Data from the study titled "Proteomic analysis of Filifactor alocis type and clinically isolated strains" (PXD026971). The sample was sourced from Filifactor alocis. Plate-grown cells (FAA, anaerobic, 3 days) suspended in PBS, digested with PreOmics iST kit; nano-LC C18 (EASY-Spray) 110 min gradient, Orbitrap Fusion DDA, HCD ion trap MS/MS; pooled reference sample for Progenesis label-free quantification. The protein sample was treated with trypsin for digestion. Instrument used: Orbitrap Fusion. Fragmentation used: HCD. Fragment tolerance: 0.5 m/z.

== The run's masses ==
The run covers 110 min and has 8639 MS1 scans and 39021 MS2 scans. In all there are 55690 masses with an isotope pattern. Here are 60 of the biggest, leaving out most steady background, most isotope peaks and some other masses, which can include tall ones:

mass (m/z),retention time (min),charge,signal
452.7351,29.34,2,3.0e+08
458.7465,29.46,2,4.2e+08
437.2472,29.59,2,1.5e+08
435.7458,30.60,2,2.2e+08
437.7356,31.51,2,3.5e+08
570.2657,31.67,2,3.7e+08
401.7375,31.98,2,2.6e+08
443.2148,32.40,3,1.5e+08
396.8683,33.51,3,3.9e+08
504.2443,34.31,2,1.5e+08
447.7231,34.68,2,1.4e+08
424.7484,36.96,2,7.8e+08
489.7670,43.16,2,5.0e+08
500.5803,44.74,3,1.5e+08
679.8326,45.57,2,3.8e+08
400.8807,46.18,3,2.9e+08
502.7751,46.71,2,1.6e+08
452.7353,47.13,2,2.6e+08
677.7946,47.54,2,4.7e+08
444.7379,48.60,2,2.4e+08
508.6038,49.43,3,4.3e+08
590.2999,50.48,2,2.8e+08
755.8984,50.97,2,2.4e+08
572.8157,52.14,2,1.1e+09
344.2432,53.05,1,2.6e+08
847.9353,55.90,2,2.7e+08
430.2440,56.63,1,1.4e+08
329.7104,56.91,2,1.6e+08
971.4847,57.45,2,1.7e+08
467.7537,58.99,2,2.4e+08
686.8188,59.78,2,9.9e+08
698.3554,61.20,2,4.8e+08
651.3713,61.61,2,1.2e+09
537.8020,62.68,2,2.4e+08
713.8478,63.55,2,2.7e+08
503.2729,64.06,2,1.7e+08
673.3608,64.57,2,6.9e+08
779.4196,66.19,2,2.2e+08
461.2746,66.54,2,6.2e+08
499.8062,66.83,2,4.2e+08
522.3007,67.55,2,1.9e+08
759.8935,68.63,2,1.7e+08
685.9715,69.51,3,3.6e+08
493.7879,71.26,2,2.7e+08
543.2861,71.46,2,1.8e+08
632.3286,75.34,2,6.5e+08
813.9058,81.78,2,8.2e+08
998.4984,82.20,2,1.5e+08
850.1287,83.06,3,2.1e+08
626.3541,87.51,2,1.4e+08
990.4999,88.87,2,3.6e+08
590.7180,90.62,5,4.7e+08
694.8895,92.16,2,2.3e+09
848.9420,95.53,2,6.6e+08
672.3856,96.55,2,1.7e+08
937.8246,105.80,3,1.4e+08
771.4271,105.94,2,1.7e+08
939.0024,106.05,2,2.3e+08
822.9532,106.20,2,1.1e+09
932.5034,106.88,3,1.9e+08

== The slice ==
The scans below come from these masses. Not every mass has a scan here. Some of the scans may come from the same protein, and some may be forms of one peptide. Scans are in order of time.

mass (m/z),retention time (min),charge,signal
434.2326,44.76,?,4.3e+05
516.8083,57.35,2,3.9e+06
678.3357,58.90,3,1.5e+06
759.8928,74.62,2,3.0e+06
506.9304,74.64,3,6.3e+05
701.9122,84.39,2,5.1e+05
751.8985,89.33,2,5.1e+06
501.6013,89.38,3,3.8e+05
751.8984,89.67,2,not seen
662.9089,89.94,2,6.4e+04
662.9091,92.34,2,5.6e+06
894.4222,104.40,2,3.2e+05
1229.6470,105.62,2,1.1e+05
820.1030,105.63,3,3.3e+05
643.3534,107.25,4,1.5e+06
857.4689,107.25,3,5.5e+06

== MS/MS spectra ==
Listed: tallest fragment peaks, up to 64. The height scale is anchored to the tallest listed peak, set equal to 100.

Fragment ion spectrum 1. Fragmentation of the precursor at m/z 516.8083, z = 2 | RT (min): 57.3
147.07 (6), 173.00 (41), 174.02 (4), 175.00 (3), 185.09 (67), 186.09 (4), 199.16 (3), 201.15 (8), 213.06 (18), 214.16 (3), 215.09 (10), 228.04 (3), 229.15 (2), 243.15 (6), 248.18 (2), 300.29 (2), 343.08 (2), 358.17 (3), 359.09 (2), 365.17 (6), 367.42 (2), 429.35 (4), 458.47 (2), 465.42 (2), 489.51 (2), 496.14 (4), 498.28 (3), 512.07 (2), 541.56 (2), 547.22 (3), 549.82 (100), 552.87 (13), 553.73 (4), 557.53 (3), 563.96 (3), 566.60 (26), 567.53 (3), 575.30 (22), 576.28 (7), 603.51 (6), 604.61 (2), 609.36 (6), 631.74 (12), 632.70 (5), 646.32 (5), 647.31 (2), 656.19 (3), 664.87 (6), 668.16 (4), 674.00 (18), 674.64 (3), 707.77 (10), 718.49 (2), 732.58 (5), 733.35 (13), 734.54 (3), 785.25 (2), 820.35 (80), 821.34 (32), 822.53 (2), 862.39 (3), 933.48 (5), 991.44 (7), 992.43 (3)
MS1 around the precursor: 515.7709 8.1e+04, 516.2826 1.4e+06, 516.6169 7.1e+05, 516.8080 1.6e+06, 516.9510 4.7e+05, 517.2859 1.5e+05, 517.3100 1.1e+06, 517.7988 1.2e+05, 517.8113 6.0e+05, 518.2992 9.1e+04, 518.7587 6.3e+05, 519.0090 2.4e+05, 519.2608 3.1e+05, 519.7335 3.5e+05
Assigned peaks:
y1 +K	147.07
y3 +FA	365.17
y5 +PL	575.30
y6 +A	646.32
y7 +S	733.35
y8 +S	820.35
y9 +I	933.48
b2 +VI	213.06
y2-NH3	201.15
a2	185.09
y5 isotope	576.28
y6 isotope	647.31
y7 isotope	734.54
y8 isotope	821.34
Proposed peptides:
  VISSAPLFAK [near certain]

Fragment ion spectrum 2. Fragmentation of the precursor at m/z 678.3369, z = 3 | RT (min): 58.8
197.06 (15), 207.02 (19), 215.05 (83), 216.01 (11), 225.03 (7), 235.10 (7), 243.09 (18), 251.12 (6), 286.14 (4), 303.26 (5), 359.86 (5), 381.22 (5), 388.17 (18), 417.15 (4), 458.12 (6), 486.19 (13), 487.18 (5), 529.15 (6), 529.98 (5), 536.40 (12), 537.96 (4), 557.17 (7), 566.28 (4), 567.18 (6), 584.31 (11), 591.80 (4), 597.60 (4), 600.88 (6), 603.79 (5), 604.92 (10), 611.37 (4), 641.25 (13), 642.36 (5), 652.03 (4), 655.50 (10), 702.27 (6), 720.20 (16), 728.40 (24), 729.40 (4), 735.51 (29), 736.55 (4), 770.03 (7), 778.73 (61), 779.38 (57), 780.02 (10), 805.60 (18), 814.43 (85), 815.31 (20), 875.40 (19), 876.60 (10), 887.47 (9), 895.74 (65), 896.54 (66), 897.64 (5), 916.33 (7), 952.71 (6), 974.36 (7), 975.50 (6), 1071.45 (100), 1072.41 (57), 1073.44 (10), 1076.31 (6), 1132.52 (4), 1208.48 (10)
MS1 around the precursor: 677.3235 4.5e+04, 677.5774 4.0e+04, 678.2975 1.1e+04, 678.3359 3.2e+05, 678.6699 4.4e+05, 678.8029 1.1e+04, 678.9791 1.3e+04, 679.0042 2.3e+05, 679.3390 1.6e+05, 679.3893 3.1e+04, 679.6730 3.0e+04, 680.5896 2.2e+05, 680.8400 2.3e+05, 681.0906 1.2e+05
Assigned peaks:
y2 +QR	303.26
y5 +PAI	584.31
y6 +G	641.25
y7 +S	728.40
y8 +F	875.40
y9 +V	974.36
y10 +P	1071.45
y10²⁺	536.40
y11 +H	1208.48
y11²⁺	604.92
y12²⁺ +T	655.50
y13²⁺ +C(+57.02)	735.51
y14²⁺ +S	778.73
y15²⁺ +A	814.43
y16²⁺ +Y	895.74
y17²⁺ +I	952.71
b2 +EI	243.09
y2-NH3	286.14
y5-H2O	566.28
y15-H2O²⁺	805.60
b2-H2O	225.03
b3-H2O	388.17
a2	215.05
y6 isotope	642.36
y7 isotope	729.40
y8 isotope	876.60
y10 isotope	1072.41
Proposed peptides:
  EIYASC(+57.02)THPVFSGPAIQR [near certain]

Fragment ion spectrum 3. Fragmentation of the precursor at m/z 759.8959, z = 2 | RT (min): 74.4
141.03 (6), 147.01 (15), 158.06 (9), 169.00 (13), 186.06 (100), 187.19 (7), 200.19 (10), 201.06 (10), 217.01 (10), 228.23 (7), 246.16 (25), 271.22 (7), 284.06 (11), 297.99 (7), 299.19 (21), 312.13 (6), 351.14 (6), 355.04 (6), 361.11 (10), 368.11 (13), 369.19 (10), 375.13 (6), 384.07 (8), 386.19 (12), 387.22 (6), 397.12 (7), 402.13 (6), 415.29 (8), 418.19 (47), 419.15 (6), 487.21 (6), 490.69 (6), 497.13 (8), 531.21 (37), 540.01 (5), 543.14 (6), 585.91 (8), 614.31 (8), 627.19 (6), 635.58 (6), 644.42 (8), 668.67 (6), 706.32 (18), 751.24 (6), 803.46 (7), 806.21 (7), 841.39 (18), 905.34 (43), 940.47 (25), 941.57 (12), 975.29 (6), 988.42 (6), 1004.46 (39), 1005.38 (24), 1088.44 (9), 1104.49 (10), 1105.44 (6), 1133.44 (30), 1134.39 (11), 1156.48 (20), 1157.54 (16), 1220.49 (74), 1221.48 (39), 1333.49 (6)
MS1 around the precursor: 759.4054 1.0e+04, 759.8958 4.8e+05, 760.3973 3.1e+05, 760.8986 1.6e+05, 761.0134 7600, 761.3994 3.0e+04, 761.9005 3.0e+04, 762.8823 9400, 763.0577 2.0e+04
Assigned peaks:
y1 +K	147.01
y2 +V	246.16
y3 +D	361.11
y4 +G	418.19
y5 +I	531.21
y6 +I	644.42
y8 +M(+15.99)N	905.34
y9 +V	1004.46
y10 +E	1133.44
y11 +S	1220.49
y12 +I	1333.49
b2 +AN	186.06
b3 +I	299.19
b4 +S	386.19
b6 +EV	614.31
b9 +M(+15.99)NI	988.42
y2-H2O	228.23
y6-NH3	627.19
b2-NH3	169.00
b4-H2O	368.11
b5-H2O	497.13
a2	158.06
a3	271.22
a5	487.21
y4 isotope	419.15
y9 isotope	1005.38
y10 isotope	1134.39
y11 isotope	1221.48
Proposed peptides:
  ANISEVM(+15.99)NIIGDVK [near certain]

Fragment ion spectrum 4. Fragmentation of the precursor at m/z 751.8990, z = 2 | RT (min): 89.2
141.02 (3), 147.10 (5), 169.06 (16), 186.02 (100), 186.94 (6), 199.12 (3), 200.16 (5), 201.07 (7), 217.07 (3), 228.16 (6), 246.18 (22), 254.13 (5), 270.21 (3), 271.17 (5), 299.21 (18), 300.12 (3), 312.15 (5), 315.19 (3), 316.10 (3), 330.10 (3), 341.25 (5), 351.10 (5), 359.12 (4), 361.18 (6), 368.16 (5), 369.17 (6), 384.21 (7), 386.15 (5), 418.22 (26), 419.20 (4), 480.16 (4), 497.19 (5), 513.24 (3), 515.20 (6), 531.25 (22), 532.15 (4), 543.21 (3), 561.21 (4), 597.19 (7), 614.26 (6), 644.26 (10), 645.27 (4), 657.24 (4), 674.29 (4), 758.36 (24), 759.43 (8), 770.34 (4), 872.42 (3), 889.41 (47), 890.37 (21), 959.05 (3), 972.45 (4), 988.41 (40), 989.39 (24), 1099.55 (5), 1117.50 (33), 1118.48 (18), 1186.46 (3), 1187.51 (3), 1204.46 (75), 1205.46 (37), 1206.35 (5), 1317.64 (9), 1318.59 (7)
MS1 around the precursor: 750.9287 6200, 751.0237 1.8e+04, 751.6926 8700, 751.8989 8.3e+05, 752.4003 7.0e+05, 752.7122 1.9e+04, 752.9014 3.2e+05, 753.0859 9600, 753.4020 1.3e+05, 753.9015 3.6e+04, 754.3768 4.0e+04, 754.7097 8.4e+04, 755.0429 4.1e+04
Compared with scan 3, the neutral mass is about 15.99 Da lighter. Shared peaks include scan 3's b4, b6, y1, y2, y3, y4, y5 and y6. Moved by the same mass: that scan's b9 to 972.45, y8 to 889.41, y9 to 988.41, y10 to 1117.50, y11 to 1204.46.
Assigned peaks:
y1 +K	147.10
y2 +V	246.18
y3 +D	361.18
y4 +G	418.22
y5 +I	531.25
y6 +I	644.26
y7 +N	758.36
y8 +M	889.41
y9 +V	988.41
y10 +E	1117.50
y11 +S	1204.46
y12 +I	1317.64
b2 +AN	186.02
b3 +I	299.21
b4 +S	386.15
b5 +E	515.20
b6 +V	614.26
b9 +MNI	972.45
y2-H2O	228.16
y5-H2O	513.24
y8-NH3	872.42
y10-H2O	1099.55
y11-H2O	1186.46
b2-NH3	169.06
b4-H2O	368.16
b4-NH3	369.17
b5-H2O	497.19
b6-NH3	597.19
a3	271.17
y4 isotope	419.20
y5 isotope	532.15
y6 isotope	645.27
y7 isotope	759.43
y8 isotope	890.37
y9 isotope	989.39
y10 isotope	1118.48
y11 isotope	1205.46
y12 isotope	1318.59
Proposed peptides:
  ANISEVMNIIGDVK [near certain]

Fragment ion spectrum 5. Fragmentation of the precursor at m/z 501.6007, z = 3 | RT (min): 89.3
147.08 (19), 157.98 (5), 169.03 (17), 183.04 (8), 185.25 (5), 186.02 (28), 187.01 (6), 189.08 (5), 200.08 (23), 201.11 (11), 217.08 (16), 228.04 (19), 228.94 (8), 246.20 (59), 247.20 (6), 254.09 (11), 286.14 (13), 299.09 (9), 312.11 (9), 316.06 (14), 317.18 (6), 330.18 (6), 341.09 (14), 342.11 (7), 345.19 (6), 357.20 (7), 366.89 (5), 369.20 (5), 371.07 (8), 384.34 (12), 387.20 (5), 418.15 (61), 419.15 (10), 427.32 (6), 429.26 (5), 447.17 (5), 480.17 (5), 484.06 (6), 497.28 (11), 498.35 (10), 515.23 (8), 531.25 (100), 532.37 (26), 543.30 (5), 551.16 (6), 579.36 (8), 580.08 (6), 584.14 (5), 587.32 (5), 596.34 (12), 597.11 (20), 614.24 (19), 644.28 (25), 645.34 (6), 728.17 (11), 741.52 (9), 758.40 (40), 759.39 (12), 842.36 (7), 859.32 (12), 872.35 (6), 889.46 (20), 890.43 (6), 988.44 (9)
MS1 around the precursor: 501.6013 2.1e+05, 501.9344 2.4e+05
Same neutral mass as scan 4, at another charge and at about the same time. Recurring here: scan 4's y1, y2, y4, y5, y6, y7, y8 and y9.
Assigned peaks:
y1 +K	147.08
y2 +V	246.20
y4 +GD	418.15
y5 +I	531.25
y6 +I	644.28
y7 +N	758.40
y8 +M	889.46
y9 +V	988.44
b2 +AN	186.02
b3 +I	299.09
b5 +SE	515.23
b6 +V	614.24
b8 +MN	859.32
b10²⁺ +II	543.30
y2-H2O	228.04
y8-NH3	872.35
b2-NH3	169.03
b4-NH3	369.20
b6-H2O	596.34
a2	157.98
y4 isotope	419.15
y5 isotope	532.37
y6 isotope	645.34
y7 isotope	759.39
y8 isotope	890.43
Proposed peptides:
  ANISEVMNIIGDVK [near certain]

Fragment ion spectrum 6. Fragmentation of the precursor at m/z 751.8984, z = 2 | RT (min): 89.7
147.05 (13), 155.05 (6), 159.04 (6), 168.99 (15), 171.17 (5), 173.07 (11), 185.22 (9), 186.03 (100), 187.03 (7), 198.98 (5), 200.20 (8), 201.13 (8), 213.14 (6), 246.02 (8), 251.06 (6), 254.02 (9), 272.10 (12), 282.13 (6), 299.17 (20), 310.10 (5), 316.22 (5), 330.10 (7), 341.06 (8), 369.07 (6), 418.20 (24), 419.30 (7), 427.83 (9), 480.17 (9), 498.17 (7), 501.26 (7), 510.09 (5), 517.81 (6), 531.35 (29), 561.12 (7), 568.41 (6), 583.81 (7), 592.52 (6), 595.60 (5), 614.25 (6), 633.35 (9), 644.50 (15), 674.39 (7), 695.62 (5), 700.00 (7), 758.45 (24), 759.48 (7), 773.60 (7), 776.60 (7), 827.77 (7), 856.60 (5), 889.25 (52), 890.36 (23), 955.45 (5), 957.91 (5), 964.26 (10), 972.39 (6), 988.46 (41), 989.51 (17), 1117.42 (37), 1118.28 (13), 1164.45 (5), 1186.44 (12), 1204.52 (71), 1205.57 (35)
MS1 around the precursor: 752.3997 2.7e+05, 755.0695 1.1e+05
Same precursor as scan 4 and at about the same time. Shared peaks include scan 4's y4, y5, y6, y7, y8, y9, y10 and y11.
Assigned peaks:
y1 +K	147.05
y2 +V	246.02
y4 +GD	418.20
y5 +I	531.35
y6 +I	644.50
y7 +N	758.45
y8 +M	889.25
y9 +V	988.46
y10 +E	1117.42
y11 +S	1204.52
b2 +AN	186.03
b3 +I	299.17
b6 +SEV	614.25
b9 +MNI	972.39
y11-H2O	1186.44
b2-NH3	168.99
b3-NH3	282.13
b4-NH3	369.07
b5-NH3	498.17
b9-NH3	955.45
y4 isotope	419.30
y7 isotope	759.48
y8 isotope	890.36
y9 isotope	989.51
y10 isotope	1118.28
y11 isotope	1205.57
Proposed peptides:
  ANISEVMNIIGDVK [near certain]

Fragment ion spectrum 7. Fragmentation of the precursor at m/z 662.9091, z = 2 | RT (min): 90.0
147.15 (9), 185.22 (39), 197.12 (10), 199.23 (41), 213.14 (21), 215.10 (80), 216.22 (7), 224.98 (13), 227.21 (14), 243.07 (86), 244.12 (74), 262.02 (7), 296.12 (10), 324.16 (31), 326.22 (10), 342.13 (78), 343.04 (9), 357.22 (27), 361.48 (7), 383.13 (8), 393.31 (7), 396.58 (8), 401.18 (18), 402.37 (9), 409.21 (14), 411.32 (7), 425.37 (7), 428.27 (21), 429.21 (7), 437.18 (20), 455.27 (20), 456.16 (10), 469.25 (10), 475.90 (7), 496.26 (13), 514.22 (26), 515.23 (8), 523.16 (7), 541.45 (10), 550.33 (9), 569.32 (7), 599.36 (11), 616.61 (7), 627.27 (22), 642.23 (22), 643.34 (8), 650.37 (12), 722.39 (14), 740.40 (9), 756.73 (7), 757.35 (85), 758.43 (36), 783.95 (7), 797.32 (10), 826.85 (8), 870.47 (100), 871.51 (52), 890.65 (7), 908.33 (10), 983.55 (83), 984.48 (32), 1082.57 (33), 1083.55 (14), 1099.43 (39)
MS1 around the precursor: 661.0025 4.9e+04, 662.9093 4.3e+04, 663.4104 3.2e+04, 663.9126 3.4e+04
Assigned peaks:
y1 +K	147.15
y2 +P	244.12
y3 +L	357.22
y4 +A	428.27
y5 +I	541.45
y6 +T	642.23
y7 +D	757.35
y8 +L	870.47
y9 +I	983.55
y10 +V	1082.57
b2 +EI	243.07
b3 +V	342.13
b4 +I	455.27
y4-NH3	411.32
y5-H2O	523.16
y7-NH3	740.40
b2-H2O	224.98
b3-H2O	324.16
b4-H2O	437.18
b5-H2O	550.33
a2	215.10
y4 isotope	429.21
y6 isotope	643.34
y7 isotope	758.43
y8 isotope	871.51
y9 isotope	984.48
y10 isotope	1083.55
Proposed peptides:
  EIVILDTIALPK [near certain]

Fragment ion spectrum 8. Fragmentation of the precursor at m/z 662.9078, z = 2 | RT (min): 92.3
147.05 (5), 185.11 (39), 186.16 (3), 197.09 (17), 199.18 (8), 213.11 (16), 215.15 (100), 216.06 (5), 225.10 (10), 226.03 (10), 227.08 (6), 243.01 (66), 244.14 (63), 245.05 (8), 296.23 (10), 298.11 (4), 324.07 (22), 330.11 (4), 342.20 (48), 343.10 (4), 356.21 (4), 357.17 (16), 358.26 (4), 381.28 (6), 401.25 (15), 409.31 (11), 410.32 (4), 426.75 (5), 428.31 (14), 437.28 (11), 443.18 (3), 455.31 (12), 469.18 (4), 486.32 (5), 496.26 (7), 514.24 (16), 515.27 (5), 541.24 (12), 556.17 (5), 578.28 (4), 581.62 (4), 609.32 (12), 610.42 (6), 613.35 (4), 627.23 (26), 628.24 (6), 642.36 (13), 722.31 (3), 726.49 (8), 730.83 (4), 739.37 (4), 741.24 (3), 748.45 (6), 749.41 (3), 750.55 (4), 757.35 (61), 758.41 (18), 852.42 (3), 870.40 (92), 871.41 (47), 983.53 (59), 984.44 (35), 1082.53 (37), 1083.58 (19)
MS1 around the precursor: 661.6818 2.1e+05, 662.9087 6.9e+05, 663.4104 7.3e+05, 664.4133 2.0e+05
The same precursor as scan 7, but 2 min later. The peaks in common include scan 7's y3, y4, y5, y6, y7, y8, y9 and y10.
Assigned peaks:
y1 +K	147.05
y3 +LP	357.17
y4 +A	428.31
y5 +I	541.24
y6 +T	642.36
y7 +D	757.35
y8 +L	870.40
y9 +I	983.53
y10 +V	1082.53
b2 +EI	243.01
b3 +V	342.20
b4 +I	455.31
y7-H2O	739.37
y8-H2O	852.42
b2-H2O	225.10
b3-H2O	324.07
b4-H2O	437.28
a2	215.15
y3 isotope	358.26
y7 isotope	758.41
y8 isotope	871.41
y9 isotope	984.44
y10 isotope	1083.58
Proposed peptides:
  EIVILDTIALPK [near certain]

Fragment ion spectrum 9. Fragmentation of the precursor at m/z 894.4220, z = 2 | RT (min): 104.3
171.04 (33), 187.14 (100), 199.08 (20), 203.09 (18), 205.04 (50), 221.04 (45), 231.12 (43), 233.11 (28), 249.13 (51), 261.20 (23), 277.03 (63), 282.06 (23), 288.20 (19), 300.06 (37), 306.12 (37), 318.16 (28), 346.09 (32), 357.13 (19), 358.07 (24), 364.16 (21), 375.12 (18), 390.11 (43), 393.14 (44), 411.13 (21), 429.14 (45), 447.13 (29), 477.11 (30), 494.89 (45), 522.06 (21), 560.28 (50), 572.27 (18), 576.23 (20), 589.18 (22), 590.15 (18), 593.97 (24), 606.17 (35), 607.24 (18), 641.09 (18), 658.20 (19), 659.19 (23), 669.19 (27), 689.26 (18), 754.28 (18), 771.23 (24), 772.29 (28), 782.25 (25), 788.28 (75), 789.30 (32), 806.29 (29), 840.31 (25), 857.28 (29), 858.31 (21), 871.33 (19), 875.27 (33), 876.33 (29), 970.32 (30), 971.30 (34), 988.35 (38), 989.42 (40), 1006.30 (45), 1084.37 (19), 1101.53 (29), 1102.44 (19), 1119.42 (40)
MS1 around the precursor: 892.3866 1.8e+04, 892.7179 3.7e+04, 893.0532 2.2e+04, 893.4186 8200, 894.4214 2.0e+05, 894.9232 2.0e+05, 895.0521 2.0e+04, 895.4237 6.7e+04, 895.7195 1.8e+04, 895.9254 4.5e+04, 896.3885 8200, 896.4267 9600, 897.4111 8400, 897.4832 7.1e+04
Assigned peaks:
y2 +EG	205.04
y3 +T	306.12
y4 +S	393.14
y5 +E	522.06
y6 +F	669.19
y7 +L	782.25
b2 +TF	249.13
b4 +NN	477.11
b5 +E	606.17
b7 +SL	806.29
b9 +SI	1006.30
b10 +L	1119.42
y4-H2O	375.12
b2-H2O	231.12
b3-NH3	346.09
b5-NH3	589.18
b7-H2O	788.28
b9-NH3	989.42
b10-H2O	1101.53
a2	221.04
b5 isotope	607.24
b7-H2O isotope	789.30
b10-H2O isotope	1102.44
Proposed peptides:
  TFNNESLSILFESTEG [near certain]

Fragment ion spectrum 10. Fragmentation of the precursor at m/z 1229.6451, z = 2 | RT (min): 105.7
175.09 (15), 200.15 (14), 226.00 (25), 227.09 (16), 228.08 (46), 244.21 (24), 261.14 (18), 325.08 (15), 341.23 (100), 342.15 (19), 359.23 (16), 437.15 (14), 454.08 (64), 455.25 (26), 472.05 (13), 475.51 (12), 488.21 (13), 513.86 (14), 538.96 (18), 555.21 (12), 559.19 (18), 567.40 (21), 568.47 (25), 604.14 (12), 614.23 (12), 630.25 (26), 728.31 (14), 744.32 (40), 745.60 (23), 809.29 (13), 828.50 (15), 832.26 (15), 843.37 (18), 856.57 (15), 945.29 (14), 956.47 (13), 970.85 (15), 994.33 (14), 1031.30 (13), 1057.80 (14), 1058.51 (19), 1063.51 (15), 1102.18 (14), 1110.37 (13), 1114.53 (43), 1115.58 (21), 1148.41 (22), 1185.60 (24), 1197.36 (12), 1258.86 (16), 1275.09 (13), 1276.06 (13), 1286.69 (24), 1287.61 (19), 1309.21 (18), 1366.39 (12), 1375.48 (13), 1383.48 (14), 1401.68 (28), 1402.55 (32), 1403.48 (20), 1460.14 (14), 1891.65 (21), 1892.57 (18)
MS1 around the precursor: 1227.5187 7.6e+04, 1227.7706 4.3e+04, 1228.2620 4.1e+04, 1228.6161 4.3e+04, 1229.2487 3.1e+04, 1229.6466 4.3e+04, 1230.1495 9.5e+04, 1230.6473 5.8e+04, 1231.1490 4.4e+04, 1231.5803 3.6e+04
Assigned peaks:
y1 +R	175.09
y3 +AI	359.23
y4 +E	488.21
y5 +A	559.19
y6 +A	630.25
y7 +N	744.32
y8 +V	843.37
y9 +L	956.47
y11 +GT	1114.53
y12 +A	1185.60
y13 +T	1286.69
b2 +NI	228.08
b3 +L	341.23
b4 +L	454.08
b5 +I	567.40
b4-NH3	437.15
a2	200.15
y14 or b13	1401.68
b4 isotope	455.25
y11 isotope	1115.58
y13 isotope	1287.61
Proposed peptides:
  NILLIDDM(+15.99)IDTAGTLVNAAEAIR [near certain]

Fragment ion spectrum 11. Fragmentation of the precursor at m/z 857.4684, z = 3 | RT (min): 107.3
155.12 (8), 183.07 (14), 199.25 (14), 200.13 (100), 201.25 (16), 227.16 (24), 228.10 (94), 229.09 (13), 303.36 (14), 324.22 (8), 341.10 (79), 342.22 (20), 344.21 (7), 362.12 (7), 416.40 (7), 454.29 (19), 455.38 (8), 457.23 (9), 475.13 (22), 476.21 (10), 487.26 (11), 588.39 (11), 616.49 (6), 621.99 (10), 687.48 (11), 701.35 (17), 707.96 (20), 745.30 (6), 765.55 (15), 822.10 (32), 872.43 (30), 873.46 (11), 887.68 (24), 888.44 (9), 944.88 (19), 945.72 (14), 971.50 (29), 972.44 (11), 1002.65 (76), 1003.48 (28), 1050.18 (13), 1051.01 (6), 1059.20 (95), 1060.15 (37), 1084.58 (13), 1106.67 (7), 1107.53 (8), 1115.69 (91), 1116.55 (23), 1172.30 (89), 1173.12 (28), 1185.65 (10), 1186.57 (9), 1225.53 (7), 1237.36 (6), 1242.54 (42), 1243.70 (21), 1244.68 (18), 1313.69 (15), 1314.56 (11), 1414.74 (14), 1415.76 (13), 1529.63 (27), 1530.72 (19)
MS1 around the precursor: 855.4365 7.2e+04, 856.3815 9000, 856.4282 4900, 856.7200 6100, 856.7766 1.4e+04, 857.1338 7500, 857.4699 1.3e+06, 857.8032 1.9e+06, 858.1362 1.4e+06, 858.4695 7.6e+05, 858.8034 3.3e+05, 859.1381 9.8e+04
Relative to scan 10, the neutral mass is about 112.11 Da heavier. Shared peaks include that scan's b2, b3 and b4.
Assigned peaks:
y3 +IRK	416.40
y4 +A	487.26
y5 +E	616.49
y6 +A	687.48
y6²⁺	344.21
y8 +NA	872.43
y9 +V	971.50
y10 +L	1084.58
y11 +T	1185.65
y12 +G	1242.54
y12²⁺	621.99
y13 +A	1313.69
y14 +T	1414.74
y14²⁺	707.96
y15 +D	1529.63
y15²⁺	765.55
y16²⁺ +I	822.10
y17²⁺ +M	887.68
y18²⁺ +D	944.88
y19²⁺ +D	1002.65
y20²⁺ +I	1059.20
y21²⁺ +L	1115.69
y22²⁺ +L	1172.30
b2 +NI	228.10
b3 +L	341.10
b4 +L	454.29
y20-H2O²⁺	1050.18
y21-H2O²⁺	1106.67
y21-NH3²⁺	1107.53
b3-NH3	324.22
a2	200.13
b4 isotope	455.38
y8 isotope	873.46
y9 isotope	972.44
y11 isotope	1186.57
y12 isotope	1243.70
y13 isotope	1314.56
y14 isotope	1415.76
y15 isotope	1530.72
Proposed peptides:
  NILLIDDMIDTAGTLVNAAEAIRK [near certain]

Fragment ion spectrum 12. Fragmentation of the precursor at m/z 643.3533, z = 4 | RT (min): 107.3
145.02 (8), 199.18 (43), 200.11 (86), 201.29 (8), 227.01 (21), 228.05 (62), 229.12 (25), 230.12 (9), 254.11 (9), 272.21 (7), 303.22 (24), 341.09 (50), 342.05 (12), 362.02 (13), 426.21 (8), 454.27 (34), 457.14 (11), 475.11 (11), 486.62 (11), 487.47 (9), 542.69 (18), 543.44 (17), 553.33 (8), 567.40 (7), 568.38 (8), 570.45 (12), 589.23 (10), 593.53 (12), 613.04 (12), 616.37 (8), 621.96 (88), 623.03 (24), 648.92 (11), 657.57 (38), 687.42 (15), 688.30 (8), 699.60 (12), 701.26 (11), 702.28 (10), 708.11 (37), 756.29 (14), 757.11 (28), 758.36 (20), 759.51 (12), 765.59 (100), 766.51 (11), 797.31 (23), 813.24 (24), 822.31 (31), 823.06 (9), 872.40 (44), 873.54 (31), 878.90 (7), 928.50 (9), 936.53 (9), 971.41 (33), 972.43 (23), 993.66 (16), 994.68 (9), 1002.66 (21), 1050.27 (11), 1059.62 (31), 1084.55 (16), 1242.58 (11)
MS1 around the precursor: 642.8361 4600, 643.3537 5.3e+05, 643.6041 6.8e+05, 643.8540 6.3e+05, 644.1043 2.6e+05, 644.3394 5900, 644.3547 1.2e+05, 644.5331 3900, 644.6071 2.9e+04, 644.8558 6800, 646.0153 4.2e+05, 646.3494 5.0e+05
Same neutral mass as scan 11, in a different charge state and at about the same time. Shared peaks include scan 11's y9, y10, y12, y12²⁺, y14²⁺, y15²⁺, y16²⁺ and y19²⁺.
Assigned peaks:
y2 +RK	303.22
y5 +EAI	616.37
y6 +A	687.42
y7 +A	758.36
y8 +N	872.40
y9 +V	971.41
y10 +L	1084.55
y11²⁺ +T	593.53
y12 +G	1242.58
y12²⁺	621.96
y13²⁺ +A	657.57
y14²⁺ +T	708.11
y15²⁺ +D	765.59
y16²⁺ +I	822.31
y19²⁺ +DDM	1002.66
b2 +NI	228.05
b3 +L	341.09
b4 +L	454.27
b5 +I	567.40
b7 +DD	797.31
b8 +M	928.50
y15-H2O²⁺	756.29
a2	200.11
a4	426.21
y6 isotope	688.30
y7 isotope	759.51
y8 isotope	873.54
y9 isotope	972.43
Proposed peptides:
  NILLIDDMIDTAGTLVNAAEAIRK [near certain]

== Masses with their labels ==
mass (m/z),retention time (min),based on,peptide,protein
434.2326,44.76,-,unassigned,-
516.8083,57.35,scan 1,VISSAPLFAK,prs
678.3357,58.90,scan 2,EIYASC(+57.02)THPVFSGPAIQR,prs
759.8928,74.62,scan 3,ANISEVM(+15.99)NIIGDVK,prs
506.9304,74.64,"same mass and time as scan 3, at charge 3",ANISEVM(+15.99)NIIGDVK,prs
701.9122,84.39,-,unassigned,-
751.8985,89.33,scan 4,ANISEVMNIIGDVK,prs
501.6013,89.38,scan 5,ANISEVMNIIGDVK,prs
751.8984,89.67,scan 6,ANISEVMNIIGDVK,prs
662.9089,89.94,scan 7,EIVILDTIALPK,prs
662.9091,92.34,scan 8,EIVILDTIALPK,prs
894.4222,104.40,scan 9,TFNNESLSILFESTEG,prs
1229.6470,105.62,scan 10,NILLIDDM(+15.99)IDTAGTLVNAAEAIR,prs
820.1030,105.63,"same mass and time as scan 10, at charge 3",NILLIDDM(+15.99)IDTAGTLVNAAEAIR,prs
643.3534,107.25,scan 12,NILLIDDMIDTAGTLVNAAEAIRK,prs
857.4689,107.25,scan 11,NILLIDDMIDTAGTLVNAAEAIRK,prs

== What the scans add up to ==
- Scans 1, 2, 3, 4, 5, 6, 7, 8, 9, 10, 11 and 12: 7 peptides of Ribose-phosphate pyrophosphokinase (prs, D6GSL8). These scans cover residues 201-214, 217-240, 245-262, 270-281, 290-299 and 304-319 of its 319 residues.